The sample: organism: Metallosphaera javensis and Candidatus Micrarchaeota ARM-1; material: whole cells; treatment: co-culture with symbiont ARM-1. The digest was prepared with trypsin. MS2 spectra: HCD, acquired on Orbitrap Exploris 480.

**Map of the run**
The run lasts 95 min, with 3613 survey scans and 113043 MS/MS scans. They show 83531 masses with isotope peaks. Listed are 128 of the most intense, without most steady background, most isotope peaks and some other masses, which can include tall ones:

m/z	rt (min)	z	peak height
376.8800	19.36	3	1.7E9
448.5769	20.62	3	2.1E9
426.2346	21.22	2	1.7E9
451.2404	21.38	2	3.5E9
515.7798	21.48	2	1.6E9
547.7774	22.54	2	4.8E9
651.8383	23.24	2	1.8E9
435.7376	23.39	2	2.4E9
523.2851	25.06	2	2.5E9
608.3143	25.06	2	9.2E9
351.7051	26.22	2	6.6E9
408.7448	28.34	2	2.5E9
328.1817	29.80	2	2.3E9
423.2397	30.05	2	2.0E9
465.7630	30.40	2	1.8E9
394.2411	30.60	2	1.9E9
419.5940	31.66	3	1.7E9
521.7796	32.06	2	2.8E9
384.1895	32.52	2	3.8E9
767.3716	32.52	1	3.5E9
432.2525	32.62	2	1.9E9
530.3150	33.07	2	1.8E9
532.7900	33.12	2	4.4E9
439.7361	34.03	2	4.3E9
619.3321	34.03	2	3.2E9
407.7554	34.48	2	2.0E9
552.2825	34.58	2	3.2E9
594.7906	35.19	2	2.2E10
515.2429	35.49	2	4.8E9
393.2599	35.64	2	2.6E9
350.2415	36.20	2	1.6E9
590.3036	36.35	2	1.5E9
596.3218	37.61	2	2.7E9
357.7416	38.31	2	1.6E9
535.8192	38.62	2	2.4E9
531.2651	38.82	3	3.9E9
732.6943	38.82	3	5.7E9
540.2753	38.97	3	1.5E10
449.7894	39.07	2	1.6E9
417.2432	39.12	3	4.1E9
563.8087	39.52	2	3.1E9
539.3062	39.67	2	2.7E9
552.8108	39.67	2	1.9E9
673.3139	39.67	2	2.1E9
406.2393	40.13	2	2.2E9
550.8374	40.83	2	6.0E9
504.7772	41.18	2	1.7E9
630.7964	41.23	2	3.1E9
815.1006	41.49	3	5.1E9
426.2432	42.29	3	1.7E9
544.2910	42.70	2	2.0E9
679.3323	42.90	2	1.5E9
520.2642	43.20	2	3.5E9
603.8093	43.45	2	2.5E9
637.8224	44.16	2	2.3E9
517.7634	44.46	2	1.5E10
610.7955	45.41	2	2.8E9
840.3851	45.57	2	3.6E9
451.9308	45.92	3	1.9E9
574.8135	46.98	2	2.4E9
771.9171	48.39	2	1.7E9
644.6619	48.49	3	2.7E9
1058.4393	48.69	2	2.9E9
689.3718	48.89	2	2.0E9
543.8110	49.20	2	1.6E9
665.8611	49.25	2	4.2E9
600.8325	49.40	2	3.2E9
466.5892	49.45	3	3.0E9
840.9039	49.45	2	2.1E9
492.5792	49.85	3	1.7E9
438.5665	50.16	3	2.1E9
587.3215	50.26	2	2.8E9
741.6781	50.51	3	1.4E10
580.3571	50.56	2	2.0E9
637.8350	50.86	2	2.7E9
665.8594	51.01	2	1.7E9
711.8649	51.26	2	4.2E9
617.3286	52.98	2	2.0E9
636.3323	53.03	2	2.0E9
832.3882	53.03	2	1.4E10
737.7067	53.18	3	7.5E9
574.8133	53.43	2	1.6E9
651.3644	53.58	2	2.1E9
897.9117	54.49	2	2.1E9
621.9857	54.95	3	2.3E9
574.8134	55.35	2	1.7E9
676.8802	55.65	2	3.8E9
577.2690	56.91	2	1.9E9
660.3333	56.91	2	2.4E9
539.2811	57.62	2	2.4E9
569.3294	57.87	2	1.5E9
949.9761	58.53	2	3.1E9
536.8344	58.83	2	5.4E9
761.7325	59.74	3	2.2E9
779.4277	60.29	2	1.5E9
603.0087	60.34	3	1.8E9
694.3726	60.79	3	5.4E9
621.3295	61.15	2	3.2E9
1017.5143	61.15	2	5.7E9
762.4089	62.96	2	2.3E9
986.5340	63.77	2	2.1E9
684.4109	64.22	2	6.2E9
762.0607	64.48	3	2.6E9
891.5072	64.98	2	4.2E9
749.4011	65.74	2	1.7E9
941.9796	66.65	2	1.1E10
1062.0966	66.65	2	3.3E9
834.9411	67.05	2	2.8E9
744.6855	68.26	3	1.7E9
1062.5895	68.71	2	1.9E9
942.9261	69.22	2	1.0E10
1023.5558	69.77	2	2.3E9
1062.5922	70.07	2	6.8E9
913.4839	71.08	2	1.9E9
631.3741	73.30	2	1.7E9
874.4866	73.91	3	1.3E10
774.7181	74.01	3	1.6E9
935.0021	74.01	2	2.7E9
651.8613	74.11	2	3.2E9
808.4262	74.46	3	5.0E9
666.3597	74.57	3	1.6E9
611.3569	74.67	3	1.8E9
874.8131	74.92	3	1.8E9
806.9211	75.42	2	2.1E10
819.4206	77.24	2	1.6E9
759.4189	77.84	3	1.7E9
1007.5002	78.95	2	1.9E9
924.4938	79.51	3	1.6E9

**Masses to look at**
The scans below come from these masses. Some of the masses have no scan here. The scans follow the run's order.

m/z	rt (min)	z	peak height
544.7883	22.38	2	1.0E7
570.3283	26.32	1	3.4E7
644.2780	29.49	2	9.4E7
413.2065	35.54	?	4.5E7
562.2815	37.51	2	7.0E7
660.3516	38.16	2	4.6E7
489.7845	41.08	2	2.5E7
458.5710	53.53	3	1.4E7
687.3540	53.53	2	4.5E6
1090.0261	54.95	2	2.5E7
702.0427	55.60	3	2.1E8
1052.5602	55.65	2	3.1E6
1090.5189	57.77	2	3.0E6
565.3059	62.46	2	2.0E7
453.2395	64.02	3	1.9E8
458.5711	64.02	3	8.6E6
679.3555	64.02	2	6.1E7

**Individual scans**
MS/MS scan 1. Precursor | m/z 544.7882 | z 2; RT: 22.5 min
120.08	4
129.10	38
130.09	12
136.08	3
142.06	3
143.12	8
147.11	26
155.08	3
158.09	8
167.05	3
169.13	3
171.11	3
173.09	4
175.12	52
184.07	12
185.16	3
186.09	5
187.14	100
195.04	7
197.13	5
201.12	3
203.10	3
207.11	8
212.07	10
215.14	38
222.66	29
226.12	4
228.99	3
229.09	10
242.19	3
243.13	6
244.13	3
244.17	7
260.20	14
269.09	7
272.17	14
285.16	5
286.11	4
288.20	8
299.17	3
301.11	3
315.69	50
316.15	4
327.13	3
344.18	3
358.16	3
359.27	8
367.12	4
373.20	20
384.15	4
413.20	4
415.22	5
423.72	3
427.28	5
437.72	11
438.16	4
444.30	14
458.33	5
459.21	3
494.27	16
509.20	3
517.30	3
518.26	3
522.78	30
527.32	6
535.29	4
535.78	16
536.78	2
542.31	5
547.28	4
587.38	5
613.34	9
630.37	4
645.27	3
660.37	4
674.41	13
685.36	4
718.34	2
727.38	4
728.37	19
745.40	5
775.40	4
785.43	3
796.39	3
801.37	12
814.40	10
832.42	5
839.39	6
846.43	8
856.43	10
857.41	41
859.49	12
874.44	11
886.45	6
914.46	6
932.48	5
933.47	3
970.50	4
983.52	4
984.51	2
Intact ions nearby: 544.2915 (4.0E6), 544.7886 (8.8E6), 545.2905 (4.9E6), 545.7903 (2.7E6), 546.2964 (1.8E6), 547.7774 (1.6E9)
Candidate: none found

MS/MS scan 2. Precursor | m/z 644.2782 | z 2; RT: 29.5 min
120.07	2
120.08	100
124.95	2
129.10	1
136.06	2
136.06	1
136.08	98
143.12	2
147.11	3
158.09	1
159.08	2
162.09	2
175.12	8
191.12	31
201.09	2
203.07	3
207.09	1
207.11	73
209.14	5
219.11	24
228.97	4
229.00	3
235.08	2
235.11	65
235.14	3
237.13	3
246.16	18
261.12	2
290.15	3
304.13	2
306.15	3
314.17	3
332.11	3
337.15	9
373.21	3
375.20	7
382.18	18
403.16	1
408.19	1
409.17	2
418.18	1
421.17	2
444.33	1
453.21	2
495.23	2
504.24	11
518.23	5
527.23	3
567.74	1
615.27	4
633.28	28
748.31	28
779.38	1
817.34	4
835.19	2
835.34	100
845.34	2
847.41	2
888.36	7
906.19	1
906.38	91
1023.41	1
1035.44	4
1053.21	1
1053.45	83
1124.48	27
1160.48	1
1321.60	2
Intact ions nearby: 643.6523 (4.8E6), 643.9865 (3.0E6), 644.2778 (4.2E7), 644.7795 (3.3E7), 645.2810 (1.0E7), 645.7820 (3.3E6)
Candidate: YAFASDEEEAR (high, 99%)
Labelled peaks: 835.34 y7, 120.08 Imm-F, 136.08 Imm-Y, 906.38 y8, 1053.45 y9, 207.11 a2, 235.11 b2, 191.12 int AF-CO, 633.28 y5, 748.31 y6, 1124.48 y10, 219.11 int AF, 382.18 b3, 246.16 y2, 504.24 y4, 175.12 y1, 375.20 y3, 518.23 y9-H2O++, 615.27 y5-H2O, 817.34 y7-H2O, 1035.44 y9-H2O, 306.15 int FAS, 290.15 int AFA, 527.23 y9++, 203.07 int SD, 332.11 int SDE, 409.17 y7-H2O++, 201.09 int EA, 159.08 int AS, 453.21 b4, 421.17 int FASD, 418.18 y7++, 158.09 y1-NH3

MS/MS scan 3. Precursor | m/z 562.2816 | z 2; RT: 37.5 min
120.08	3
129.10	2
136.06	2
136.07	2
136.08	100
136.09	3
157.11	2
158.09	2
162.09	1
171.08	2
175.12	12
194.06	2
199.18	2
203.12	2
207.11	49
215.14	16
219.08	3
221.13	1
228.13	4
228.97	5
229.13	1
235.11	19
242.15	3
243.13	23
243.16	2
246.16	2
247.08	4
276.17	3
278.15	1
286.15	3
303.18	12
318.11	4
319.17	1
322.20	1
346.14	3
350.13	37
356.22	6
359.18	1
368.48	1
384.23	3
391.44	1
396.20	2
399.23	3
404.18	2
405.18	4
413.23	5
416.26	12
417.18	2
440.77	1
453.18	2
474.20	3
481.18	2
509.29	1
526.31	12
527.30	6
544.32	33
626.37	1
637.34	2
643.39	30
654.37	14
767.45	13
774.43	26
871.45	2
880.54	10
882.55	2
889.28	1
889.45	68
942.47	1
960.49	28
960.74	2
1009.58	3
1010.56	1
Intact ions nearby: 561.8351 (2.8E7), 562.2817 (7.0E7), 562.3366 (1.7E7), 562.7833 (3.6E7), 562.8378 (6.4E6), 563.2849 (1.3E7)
Candidate: YADMVQIGAR (high, 99%)
Labelled peaks: 136.08 Imm-Y, 889.45 y8, 207.11 a2, 350.13 b3, 544.32 y5, 643.39 y6, 960.49 y9, 774.43 y7, 235.11 b2, 416.26 y4, 175.12 y1, 303.18 y3, 247.08 int DM, 318.11 int ADM, 228.13 int VQ, 399.23 y4-NH3, 219.08 int DM-CO, 346.14 int DMV, 474.20 int DMVQ, 242.15 int QI, 286.15 y3-NH3, 158.09 y1-NH3, 453.18 a4, 157.11 y1-H2O, 417.18 int ADMV, 481.18 b4, 871.45 y8-H2O, 246.16 y2, 359.18 int MVQ, 626.37 y6-NH3, 322.20 y6++
Further peaks fit a co-eluting peptide: LEILQIHTR, charge 2, m/z 561.83; its peaks: 243.13 b2, 276.17 y2, 356.22 b3, 413.23 y3, 526.31 y4, 654.37 y5, 767.45 y6, 880.54 y7, 1009.58 y8

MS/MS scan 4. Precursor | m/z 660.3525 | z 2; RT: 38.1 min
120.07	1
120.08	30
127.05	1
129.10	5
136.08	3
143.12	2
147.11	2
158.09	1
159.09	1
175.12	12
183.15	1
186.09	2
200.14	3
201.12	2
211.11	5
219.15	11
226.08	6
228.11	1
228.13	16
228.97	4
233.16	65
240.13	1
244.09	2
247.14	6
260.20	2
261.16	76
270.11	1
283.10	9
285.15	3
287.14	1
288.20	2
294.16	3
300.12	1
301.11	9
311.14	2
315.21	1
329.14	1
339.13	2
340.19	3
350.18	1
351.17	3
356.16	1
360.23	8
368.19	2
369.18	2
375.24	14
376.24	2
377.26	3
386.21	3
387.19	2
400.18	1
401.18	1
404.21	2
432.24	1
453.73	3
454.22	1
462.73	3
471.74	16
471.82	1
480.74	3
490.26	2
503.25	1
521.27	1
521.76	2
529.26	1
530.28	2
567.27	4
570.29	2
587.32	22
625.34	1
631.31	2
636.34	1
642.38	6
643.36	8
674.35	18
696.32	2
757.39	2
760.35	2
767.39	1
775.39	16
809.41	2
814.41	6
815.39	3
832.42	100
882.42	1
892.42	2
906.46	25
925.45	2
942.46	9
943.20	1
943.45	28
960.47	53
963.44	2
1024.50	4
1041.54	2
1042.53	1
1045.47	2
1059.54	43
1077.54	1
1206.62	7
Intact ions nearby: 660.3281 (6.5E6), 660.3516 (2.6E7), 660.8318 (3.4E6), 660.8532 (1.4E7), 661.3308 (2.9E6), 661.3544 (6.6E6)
Candidate: IFVQGTSPDSIR (high, 99%)
Labelled peaks: 832.42 y8, 261.16 b2, 233.16 a2, 960.47 y9, 1059.54 y10, 120.08 Imm-F, 943.45 y9-NH3, 587.32 y5, 674.35 y6, 228.13 int VQ, 775.39 y7, 471.74 y9-H2O++, 375.24 y3, 175.12 y1, 219.15 int FV-CO, 942.46 y9-H2O, 360.23 b3, 1206.62 y11, 247.14 int FV, 814.41 y8-H2O, 480.74 y9++, 386.21 int VQGT, 815.39 y8-NH3, 285.15 int VQG, 200.14 int VQ-CO, 570.29 y5-NH3, 288.20 y2, 1041.54 y10-H2O, 186.09 int QG, 201.12 int SI, 530.28 y10++, 490.26 y4, 757.39 y7-H2O, 521.76 y10-NH3++, 300.12 int SPD, 521.27 y10-H2O++, 158.09 y1-NH3, 287.14 int QGT

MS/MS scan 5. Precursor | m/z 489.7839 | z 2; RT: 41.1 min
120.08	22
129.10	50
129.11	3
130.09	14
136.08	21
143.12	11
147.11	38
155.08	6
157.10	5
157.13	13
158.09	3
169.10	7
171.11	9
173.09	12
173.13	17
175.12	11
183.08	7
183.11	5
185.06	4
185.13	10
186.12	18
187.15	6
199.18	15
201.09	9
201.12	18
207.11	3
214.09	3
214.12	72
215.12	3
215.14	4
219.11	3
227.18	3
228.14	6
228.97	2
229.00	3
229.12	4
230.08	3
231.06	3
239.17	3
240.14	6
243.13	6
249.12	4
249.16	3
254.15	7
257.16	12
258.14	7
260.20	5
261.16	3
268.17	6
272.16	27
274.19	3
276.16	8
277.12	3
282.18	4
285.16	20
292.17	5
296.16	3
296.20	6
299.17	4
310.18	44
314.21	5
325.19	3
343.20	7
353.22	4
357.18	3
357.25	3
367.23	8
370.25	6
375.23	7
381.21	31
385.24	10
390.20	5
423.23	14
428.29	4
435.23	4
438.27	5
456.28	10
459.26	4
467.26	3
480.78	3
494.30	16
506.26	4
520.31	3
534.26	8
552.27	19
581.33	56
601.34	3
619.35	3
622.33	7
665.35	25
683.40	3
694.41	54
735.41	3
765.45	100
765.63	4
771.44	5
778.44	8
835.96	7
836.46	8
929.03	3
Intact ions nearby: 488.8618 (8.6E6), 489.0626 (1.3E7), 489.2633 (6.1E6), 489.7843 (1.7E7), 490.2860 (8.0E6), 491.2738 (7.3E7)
Candidate: GGVALSLAYK (high, 99%)
Labelled peaks: 765.45 y7, 214.12 b3, 581.33 y5, 694.41 y6, 129.10 y1-H2O, 310.18 y2, 147.11 y1, 381.21 y3, 272.16 int ALS, 136.08 Imm-Y, 285.16 b4, 186.12 a3, 201.12 int LS, 173.13 int LS-CO, 494.30 y4, 130.09 y1-NH3, 157.13 int AL-CO, 257.16 a4, 143.12 int VA-CO, 385.24 int ALSL, 185.13 int AL, 171.11 int VA, 254.15 int ALS-H2O, 296.20 int LSL-H2O, 228.14 int GVA, 314.21 int LSL, 292.17 y2-H2O, 183.11 int LS-H2O, 157.10 int GV, 435.23 int SLAY, 480.78 precursor-H2O++, 467.26 b6-H2O

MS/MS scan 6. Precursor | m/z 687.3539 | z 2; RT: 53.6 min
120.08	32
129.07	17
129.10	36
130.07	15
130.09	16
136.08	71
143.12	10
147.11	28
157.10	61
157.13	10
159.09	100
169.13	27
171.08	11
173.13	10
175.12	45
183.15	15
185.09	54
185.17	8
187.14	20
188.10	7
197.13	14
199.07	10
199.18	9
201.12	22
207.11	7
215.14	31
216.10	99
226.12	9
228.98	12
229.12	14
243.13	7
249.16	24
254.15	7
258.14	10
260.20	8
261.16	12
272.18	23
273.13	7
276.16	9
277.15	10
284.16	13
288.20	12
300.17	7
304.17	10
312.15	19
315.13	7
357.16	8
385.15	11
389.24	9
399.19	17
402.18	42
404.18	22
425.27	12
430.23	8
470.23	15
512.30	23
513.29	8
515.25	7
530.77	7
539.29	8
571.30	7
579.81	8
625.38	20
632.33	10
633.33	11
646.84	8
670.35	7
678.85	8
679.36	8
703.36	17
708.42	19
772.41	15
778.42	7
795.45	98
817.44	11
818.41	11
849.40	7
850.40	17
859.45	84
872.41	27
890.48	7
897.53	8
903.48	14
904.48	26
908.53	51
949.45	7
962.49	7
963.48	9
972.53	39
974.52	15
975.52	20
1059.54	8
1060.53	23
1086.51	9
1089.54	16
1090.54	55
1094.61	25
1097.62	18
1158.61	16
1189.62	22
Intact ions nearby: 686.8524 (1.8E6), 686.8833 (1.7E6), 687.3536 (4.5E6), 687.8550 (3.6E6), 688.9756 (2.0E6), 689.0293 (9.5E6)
Candidate: TNWLSM[+15.9949]LSHLR (high, 99%)
Labelled peaks: 159.09 Imm-W, 216.10 b2, 795.45 y7-CH4SO, 859.45 y7, 908.53 y8-CH4SO, 175.12 y1, 402.18 b3, 972.53 y8, 1094.61 y9-CH4SO, 512.30 y4, 625.38 y5, 708.42 y6-CH4SO, 1158.61 y9, 772.41 y6, 288.20 y2, 425.27 y3, 385.15 b3-NH3, 199.07 b2-NH3, 1086.51 b9, 579.81 y9++, 430.23 y7++, 678.85 precursor-NH3++, 571.30 y9-NH3++, 949.45 b8, 188.10 a2

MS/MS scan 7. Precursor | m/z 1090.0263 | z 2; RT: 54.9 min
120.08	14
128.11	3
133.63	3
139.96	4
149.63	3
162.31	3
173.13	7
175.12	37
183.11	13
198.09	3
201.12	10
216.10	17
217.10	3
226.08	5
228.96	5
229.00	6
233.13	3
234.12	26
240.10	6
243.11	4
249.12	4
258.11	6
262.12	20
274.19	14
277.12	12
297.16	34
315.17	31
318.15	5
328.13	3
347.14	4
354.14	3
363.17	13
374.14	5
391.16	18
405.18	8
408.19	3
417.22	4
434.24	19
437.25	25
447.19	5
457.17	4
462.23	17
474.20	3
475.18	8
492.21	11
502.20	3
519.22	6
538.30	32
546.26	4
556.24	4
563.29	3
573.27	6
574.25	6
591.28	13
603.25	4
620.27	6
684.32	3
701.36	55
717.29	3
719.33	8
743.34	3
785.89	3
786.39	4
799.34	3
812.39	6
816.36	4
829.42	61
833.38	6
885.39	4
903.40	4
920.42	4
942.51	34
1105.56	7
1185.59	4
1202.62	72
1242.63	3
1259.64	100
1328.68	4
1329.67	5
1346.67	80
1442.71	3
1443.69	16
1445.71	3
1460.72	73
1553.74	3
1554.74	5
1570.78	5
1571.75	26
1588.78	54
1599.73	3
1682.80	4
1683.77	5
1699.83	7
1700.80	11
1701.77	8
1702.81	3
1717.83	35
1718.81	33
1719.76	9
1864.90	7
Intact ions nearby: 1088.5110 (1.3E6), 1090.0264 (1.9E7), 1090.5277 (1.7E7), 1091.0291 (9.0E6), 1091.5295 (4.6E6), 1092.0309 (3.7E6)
Candidate: VTNFEQNSGPYLQYTYVR (high, 99%)
Labelled peaks: 1259.64 y10, 1346.67 y11, 1460.72 y12, 1202.62 y9, 829.42 y6, 701.36 y5, 1588.78 y13, 175.12 y1, 1717.83 y14, 297.16 b3-H2O, 942.51 y7, 538.30 y4, 315.17 b3, 234.12 int NF-CO, 1571.75 y13-NH3, 437.25 y3, 262.12 int NF, 434.24 a4, 391.16 int NFE, 462.23 b4, 216.10 int TN, 1443.69 y12-NH3, 274.19 y2, 120.08 Imm-F, 591.28 b5, 363.17 int TNF, 183.11 b2-H2O, 277.12 int FE, 1700.80 y14-NH3, 492.21 int TNFE, 201.12 b2, 405.18 int FEQ, 719.33 b6, 1105.56 y8, 173.13 a2, 573.27 b5-H2O, 519.22 int NFEQ, 574.25 b5-NH3, 240.10 int EQ-H2O, 812.39 y6-NH3, 833.38 b7, 258.11 int EQ, 1570.78 y13-H2O, 318.15 int GPY, 816.36 b7-NH3, 249.12 int FE-CO, 1185.59 y9-NH3, 786.39 y13-H2O++ 13C, 556.24 int QYTY, 243.11 int QN, 785.89 y13-H2O++, 1442.71 y12-H2O, 198.09 int TN-H2O, 563.29 a5

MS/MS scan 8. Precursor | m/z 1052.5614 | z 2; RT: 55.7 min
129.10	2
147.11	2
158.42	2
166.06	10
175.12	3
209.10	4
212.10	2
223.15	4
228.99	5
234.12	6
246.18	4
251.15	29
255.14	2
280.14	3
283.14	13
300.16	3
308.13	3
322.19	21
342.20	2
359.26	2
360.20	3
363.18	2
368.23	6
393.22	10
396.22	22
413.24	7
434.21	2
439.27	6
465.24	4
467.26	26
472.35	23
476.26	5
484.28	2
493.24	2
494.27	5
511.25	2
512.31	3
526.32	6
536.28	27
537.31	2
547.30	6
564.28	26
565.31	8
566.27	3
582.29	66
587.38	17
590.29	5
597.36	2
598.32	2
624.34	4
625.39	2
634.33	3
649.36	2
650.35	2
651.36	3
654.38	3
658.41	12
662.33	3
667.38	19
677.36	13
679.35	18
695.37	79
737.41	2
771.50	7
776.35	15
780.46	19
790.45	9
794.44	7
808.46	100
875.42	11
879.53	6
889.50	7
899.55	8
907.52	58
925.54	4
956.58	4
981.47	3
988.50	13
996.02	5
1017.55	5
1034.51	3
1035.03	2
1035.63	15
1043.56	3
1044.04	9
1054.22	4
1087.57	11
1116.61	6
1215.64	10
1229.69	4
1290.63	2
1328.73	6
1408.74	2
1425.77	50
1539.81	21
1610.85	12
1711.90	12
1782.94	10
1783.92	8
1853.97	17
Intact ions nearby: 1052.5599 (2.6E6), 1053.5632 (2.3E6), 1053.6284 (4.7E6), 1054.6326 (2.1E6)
Candidate: IHAATANPLQVVVAETEQGR (high, 99%)
Labelled peaks: 1425.77 y13, 251.15 b2, 396.22 int ANPL, 322.19 b3, 1539.81 y14, 679.35 b7, 1853.97 y18, 283.14 int ANP, 988.50 y9, 1610.85 y15, 1711.90 y16, 1087.57 y10, 1782.94 y17, 1215.64 y11, 393.22 b4, 1044.04 precursor-NH3++, 565.31 b6, 547.30 b6-H2O, 1116.61 b11, 494.27 b5, 1017.55 b10, 590.29 y5, 996.02 y19++, 476.26 b5-H2O, 223.15 a2, 360.20 y3, 175.12 y1, 300.16 int VAE, 280.14 int HAA, 1043.56 precursor-H2O++, 651.36 a7, 649.36 b13-NH3++, 1408.74 y13-NH3, 537.31 a6

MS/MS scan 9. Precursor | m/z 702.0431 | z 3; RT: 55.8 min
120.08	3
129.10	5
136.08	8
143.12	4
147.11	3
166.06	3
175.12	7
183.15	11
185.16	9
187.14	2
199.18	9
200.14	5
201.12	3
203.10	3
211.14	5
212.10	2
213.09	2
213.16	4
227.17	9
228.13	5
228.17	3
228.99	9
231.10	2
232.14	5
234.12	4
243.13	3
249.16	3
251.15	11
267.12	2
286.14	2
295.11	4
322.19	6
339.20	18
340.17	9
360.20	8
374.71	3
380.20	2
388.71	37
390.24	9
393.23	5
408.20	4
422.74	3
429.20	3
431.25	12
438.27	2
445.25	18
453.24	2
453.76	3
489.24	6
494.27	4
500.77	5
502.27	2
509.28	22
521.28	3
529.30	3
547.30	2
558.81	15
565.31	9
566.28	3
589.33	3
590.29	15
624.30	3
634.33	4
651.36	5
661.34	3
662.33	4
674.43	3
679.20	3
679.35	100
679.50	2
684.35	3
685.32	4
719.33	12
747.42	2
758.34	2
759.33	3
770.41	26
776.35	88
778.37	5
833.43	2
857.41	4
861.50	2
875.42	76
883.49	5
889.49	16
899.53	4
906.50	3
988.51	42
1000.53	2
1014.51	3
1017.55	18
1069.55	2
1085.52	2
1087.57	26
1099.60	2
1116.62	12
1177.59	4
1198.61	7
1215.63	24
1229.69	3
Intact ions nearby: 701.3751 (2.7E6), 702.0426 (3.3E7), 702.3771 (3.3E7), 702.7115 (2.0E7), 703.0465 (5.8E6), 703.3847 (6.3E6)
The same neutral mass as scan 8, in a different charge state and at about the same time. Shared peaks include that scan's b10, b11, y1, y3, y5, y9, y10 and y11.
Candidate: IHAATANPLQVVVAETEQGR (high, 99%)
Labelled peaks: 679.35 b7, 988.51 y9, 388.71 b8++, 1087.57 y10, 770.41 y14++, 1215.63 y11, 509.28 b10++, 1017.55 b10, 445.25 b9++, 339.20 int PLQ, 889.49 b9, 558.81 b11++, 590.29 y5, 719.33 y6, 1116.62 b11, 183.15 int PL-CO, 251.15 b2, 565.31 b6, 360.20 y3, 175.12 y1, 1198.61 y11-NH3, 322.19 b3, 489.24 y4, 211.14 int PL, 651.36 a7, 228.13 int QV, 500.77 b10-NH3++, 232.14 y2, 393.23 b4, 200.14 int QV-CO, 494.27 b5, 661.34 b7-H2O, 203.10 int ET-CO, 547.30 b6-H2O, 212.10 int NP, 380.20 b8-NH3++, 1000.53 b10-NH3, 1099.60 b11-NH3, 231.10 int ET, 213.09 int ET-H2O, 861.50 a9, 1069.55 y10-H2O, 453.24 int NPLQ
Further peaks fit a co-eluting peptide: IIYMLPGSPDAVK, charge 2, m/z 702.38; its peaks: 147.11 y1, 227.17 b2, 390.24 b3, 521.28 b4, 529.30 y5, 883.49 y9, 1177.59 y11

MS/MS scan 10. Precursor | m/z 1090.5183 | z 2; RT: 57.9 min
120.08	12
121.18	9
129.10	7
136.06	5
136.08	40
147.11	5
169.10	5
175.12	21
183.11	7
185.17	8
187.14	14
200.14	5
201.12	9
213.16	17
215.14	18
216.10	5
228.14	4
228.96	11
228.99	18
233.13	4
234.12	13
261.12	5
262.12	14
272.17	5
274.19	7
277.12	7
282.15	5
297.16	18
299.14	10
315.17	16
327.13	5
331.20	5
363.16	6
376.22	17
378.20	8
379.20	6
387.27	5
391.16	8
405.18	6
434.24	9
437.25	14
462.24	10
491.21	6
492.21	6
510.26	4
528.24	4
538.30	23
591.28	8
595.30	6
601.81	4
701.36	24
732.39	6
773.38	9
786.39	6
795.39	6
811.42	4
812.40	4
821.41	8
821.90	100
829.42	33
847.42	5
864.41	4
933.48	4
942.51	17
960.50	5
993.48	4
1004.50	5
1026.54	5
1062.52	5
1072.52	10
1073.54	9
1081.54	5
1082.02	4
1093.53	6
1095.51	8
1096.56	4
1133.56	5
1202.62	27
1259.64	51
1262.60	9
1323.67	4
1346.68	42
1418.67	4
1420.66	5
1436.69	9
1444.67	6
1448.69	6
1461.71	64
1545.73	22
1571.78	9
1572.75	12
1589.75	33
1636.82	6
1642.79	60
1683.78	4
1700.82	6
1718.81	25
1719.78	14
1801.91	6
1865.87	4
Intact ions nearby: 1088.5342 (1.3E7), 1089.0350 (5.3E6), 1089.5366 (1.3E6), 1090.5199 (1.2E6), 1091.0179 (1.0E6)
Relative to scan 7, this peptide measures about 0.98 Da heavier. Recurring here: that scan's y3, y4, y5, y6, y7, y9, y10 and y11. Moved by the same mass: that scan's y12 to 1461.71, y13 to 1589.75, y14 to 1718.81.
Candidate: VTNFEQN[+0.9840]SGPYLQYTYVR (high, 99%)
Labelled peaks: 1461.71 y12, 1259.64 y10, 1346.68 y11, 136.08 Imm-Y, 1589.75 y13, 829.42 y6, 1202.62 y9, 1718.81 y14, 701.36 y5, 538.30 y4, 175.12 y1, 297.16 b3-H2O, 942.51 y7, 315.17 b3, 262.12 int NF, 437.25 y3, 234.12 int NF-CO, 1572.75 y13-NH3, 120.08 Imm-F, 462.24 b4, 434.24 a4, 201.12 b2, 391.16 int NFE, 591.28 b5, 277.12 int FE, 274.19 y2, 183.11 b2-H2O, 492.21 int TNFE, 363.16 int TNF, 795.39 y13++, 786.39 y13-H2O++, 405.18 int FEQ, 1700.82 y14-H2O, 1444.67 y12-NH3, 216.10 int TN, 261.12 int PY, 233.13 int PY-CO, 1082.02 precursor-NH3++, 811.42 y6-H2O, 1865.87 y15, 812.40 y6-NH3, 601.81 y9++

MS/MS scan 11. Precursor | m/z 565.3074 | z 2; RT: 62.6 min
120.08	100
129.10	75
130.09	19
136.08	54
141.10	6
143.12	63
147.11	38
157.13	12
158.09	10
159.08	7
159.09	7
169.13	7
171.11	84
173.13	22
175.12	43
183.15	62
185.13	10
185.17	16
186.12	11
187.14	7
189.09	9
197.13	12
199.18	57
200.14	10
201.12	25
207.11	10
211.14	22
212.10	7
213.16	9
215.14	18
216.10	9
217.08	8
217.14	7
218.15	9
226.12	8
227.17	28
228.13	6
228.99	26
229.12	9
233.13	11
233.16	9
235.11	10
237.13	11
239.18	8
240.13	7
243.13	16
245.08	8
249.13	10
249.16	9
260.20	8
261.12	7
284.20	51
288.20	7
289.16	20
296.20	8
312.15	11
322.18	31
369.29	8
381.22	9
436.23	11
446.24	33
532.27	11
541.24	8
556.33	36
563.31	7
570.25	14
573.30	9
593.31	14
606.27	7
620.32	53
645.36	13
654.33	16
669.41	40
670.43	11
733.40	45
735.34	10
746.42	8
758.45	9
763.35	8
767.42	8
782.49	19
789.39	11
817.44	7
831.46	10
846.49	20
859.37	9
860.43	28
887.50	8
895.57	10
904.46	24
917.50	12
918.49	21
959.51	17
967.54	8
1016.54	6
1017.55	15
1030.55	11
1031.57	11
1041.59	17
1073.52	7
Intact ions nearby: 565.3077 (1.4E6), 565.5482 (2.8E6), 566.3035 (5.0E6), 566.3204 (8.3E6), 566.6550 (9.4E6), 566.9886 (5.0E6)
Candidate: VAVANFFSFK (high, 98%)
Labelled peaks: 120.08 Imm-F, 171.11 b2, 129.10 y1-H2O, 143.12 a2, 147.11 y1, 860.43 y7, 130.09 y1-NH3, 959.51 y8, 1030.55 y9, 789.39 y6, 381.22 y3

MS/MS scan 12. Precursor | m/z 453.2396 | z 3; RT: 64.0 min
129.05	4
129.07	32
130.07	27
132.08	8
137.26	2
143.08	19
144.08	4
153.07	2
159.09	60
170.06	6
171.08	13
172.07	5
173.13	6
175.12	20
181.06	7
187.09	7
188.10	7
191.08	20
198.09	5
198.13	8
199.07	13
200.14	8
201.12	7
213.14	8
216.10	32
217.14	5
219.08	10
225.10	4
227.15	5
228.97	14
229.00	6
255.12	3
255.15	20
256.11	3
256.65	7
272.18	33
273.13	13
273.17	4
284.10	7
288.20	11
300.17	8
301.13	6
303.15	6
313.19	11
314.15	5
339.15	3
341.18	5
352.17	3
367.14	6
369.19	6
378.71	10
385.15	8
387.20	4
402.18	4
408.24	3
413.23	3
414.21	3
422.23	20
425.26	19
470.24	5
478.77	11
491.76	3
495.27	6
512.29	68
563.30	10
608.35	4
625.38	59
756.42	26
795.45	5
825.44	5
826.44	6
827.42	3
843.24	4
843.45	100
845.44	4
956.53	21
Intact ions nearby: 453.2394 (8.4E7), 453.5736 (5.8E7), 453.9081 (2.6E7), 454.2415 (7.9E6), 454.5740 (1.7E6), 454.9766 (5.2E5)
Compared with scan 6, the neutral mass is about 16.00 Da lighter. Shared peaks include that scan's b2, b3, y1, y2, y3, y4 and y5. Moved by the same mass, divided by the ion's charge: scan 6's y6 to 756.42, y7 to 843.45, y7++ to 422.23, y8 to 956.53.
Candidate: TNWLSMLSHLR (high, 99%)
Labelled peaks: 843.45 y7, 512.29 y4, 159.09 Imm-W, 625.38 y5, 272.18 int WL-CO, 216.10 b2, 756.42 y6, 956.53 y8, 175.12 y1, 191.08 int SM-CO, 422.23 y7++, 425.26 y3, 273.13 int NW-CO, 199.07 b2-NH3, 478.77 y8++, 313.19 y5++, 288.20 y2, 563.30 y9-NH3++, 219.08 int SM, 378.71 y6++, 385.15 b3-NH3, 300.17 int WL, 213.14 y3++, 256.65 y4++, 188.10 a2, 201.12 int LS, 369.19 int WLS-H2O, 173.13 int LS-CO, 301.13 int NW, 495.27 y4-NH3, 198.09 b2-H2O, 825.44 y7-H2O, 402.18 b3, 608.35 y5-NH3, 225.10 int SH, 387.20 int WLS, 408.24 y3-NH3, 414.21 int NWL, 413.23 y7-H2O++

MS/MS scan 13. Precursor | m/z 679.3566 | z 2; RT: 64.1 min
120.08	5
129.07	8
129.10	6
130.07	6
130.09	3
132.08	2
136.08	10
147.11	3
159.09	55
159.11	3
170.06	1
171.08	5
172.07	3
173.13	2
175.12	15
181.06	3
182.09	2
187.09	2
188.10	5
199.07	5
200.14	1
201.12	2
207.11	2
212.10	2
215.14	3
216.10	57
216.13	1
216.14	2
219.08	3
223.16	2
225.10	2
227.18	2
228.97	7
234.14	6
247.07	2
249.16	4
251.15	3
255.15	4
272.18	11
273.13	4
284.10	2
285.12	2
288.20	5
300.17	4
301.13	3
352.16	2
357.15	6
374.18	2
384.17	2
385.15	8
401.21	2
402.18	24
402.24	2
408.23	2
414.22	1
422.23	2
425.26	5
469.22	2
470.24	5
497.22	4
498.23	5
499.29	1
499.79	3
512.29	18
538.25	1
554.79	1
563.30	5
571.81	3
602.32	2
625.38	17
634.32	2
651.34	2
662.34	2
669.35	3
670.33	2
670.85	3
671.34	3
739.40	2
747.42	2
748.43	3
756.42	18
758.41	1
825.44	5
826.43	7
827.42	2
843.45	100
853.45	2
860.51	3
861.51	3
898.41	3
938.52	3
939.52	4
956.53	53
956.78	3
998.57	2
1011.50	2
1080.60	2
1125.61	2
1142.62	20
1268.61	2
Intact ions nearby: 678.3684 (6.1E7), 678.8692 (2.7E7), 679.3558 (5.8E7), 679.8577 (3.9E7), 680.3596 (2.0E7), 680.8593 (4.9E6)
The same neutral mass as scan 12, in a different charge state and at about the same time. Recurring here: that scan's y2, y3, y4, y5, y6, y7, y7++ and y8.
Candidate: TNWLSMLSHLR (high, 99%)
Labelled peaks: 843.45 y7, 216.10 b2, 159.09 Imm-W, 956.53 y8, 402.18 b3, 1142.62 y9, 756.42 y6, 512.29 y4, 625.38 y5, 175.12 y1, 272.18 int WL-CO, 385.15 b3-NH3, 826.43 y7-NH3, 288.20 y2, 563.30 y9-NH3++, 188.10 a2, 199.07 b2-NH3, 425.26 y3, 498.23 b4-NH3, 825.44 y7-H2O, 273.13 int NW-CO, 300.17 int WL, 301.13 int NW, 670.85 precursor-NH3++, 938.52 y8-H2O, 219.08 int SM, 571.81 y9++, 251.15 int HL, 422.23 y7++, 384.17 b3-H2O, 201.12 int LS, 223.16 int HL-CO, 374.18 a3, 408.23 y3-NH3, 469.22 int MLSH, 173.13 int LS-CO, 225.10 int SH

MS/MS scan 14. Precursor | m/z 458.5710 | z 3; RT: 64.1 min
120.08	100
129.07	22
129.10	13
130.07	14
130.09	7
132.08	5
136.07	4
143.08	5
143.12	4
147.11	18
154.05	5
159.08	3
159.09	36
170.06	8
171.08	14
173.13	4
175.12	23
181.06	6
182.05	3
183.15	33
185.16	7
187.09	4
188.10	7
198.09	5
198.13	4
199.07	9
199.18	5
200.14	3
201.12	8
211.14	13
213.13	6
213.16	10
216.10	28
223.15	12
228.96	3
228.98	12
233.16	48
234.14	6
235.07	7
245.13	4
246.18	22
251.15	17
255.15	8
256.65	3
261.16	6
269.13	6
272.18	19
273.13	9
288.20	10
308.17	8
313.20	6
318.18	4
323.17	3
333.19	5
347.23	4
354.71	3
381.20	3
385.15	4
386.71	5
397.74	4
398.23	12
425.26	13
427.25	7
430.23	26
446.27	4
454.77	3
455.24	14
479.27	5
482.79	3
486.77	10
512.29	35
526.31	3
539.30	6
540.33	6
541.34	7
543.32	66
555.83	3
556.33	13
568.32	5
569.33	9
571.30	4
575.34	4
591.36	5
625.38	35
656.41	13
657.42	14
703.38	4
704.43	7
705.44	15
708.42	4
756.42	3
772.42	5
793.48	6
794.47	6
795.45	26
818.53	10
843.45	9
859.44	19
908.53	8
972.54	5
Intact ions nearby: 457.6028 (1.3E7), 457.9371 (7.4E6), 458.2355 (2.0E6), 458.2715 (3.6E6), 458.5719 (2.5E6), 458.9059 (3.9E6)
Same neutral mass as scan 6, at another charge, but 11 min later. The peaks in common include scan 6's y2, y3, y4, y5, y6, y7, y7++ and y8.
Candidate: TNWLSM[+15.9949]LSHLR (high, 99%)
Labelled peaks: 159.09 Imm-W, 512.29 y4, 625.38 y5, 216.10 b2, 795.45 y7-CH4SO, 430.23 y7++, 175.12 y1, 859.44 y7, 425.26 y3, 288.20 y2, 486.77 y8++, 199.07 b2-NH3, 908.53 y8-CH4SO, 188.10 a2, 313.20 y5++, 213.13 y3++, 972.54 y8, 386.71 y6++, 772.42 y6, 198.09 b2-H2O, 385.15 b3-NH3, 708.42 y6-CH4SO, 571.30 y9-NH3++, 354.71 y6-CH4SO++, 454.77 y8-CH4SO++, 256.65 y4++

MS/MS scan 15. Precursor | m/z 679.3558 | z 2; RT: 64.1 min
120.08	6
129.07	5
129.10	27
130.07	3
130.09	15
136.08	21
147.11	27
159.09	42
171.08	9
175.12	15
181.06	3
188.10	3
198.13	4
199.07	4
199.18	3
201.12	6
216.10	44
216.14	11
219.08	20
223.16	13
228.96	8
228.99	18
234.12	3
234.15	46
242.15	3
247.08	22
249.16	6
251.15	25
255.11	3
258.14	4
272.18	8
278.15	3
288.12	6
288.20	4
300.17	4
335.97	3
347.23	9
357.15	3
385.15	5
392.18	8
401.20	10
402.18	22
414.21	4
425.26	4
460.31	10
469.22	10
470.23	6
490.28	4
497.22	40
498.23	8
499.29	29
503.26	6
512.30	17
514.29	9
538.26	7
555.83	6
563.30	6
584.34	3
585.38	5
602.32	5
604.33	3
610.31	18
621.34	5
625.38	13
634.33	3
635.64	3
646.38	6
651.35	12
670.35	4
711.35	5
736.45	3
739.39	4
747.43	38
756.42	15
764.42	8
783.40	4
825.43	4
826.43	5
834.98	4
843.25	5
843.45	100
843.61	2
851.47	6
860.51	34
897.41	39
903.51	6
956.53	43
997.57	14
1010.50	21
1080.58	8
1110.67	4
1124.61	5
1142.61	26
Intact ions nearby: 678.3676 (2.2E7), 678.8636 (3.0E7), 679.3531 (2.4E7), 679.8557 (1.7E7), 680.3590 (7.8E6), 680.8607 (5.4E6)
Same neutral mass as scan 12, at another charge and at about the same time. The peaks in common include that scan's y1, y2, y3, y4, y5, y6, y7 and y8.
Candidate: TNWLSMLSHLR (high, 99%)
Labelled peaks: 843.45 y7, 216.10 b2, 956.53 y8, 159.09 Imm-W, 1142.61 y9, 402.18 b3, 512.30 y4, 756.42 y6, 175.12 y1, 625.38 y5, 469.22 int MLSH, 498.23 b4-NH3, 563.30 y9-NH3++, 1124.61 y9-H2O, 385.15 b3-NH3, 826.43 y7-NH3, 288.20 y2, 199.07 b2-NH3, 825.43 y7-H2O, 414.21 int NWL, 670.35 precursor-H2O++, 739.39 y6-NH3, 425.26 y3, 188.10 a2

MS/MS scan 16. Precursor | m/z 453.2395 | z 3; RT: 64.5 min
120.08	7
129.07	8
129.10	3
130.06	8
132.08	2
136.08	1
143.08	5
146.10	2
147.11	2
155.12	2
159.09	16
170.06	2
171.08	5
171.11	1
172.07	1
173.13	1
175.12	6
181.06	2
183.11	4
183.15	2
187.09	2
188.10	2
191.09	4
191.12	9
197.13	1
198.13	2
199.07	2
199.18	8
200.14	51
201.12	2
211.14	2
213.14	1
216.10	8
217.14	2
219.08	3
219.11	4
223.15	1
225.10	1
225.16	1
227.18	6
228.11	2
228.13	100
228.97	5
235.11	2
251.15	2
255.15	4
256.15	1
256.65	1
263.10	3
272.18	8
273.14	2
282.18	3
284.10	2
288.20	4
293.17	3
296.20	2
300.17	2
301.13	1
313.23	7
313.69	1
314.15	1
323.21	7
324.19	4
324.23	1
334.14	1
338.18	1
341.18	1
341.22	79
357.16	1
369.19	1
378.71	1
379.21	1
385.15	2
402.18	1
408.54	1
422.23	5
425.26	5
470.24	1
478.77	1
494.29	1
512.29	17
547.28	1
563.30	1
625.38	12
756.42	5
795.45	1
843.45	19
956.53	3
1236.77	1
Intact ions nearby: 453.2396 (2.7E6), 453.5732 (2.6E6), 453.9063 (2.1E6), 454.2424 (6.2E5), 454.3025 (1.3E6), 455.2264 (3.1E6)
Same precursor as scan 12 and at about the same time. The peaks in common include that scan's y4++, y5, y6, y6++, y7, y7++, y8 and y8++.
Candidate: TNWLSMLSHLR (high, 99%)
Labelled peaks: 843.45 y7, 512.29 y4, 159.09 Imm-W, 625.38 y5, 216.10 b2, 175.12 y1, 422.23 y7++, 756.42 y6, 425.26 y3, 288.20 y2, 956.53 y8, 199.07 b2-NH3, 385.15 b3-NH3, 188.10 a2, 378.71 y6++, 563.30 y9-NH3++, 213.14 y3++, 256.65 y4++, 402.18 b3, 338.18 int LSH, 478.77 y8++, 494.29 y4-H2O

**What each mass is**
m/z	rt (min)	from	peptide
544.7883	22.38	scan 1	unknown
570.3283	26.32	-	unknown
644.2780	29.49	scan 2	YAFASDEEEAR
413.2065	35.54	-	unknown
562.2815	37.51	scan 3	YADMVQIGAR
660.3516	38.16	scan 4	IFVQGTSPDSIR
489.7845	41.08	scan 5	GGVALSLAYK
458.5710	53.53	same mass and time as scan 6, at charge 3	TNWLSM[+15.9949]LSHLR
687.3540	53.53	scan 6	TNWLSM[+15.9949]LSHLR
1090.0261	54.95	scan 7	VTNFEQNSGPYLQYTYVR
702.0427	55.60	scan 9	IHAATANPLQVVVAETEQGR
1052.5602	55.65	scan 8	IHAATANPLQVVVAETEQGR
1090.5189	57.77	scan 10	VTNFEQN[+0.9840]SGPYLQYTYVR
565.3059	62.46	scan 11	VAVANFFSFK
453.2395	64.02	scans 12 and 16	TNWLSMLSHLR
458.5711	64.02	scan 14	TNWLSM[+15.9949]LSHLR
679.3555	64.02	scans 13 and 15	TNWLSMLSHLR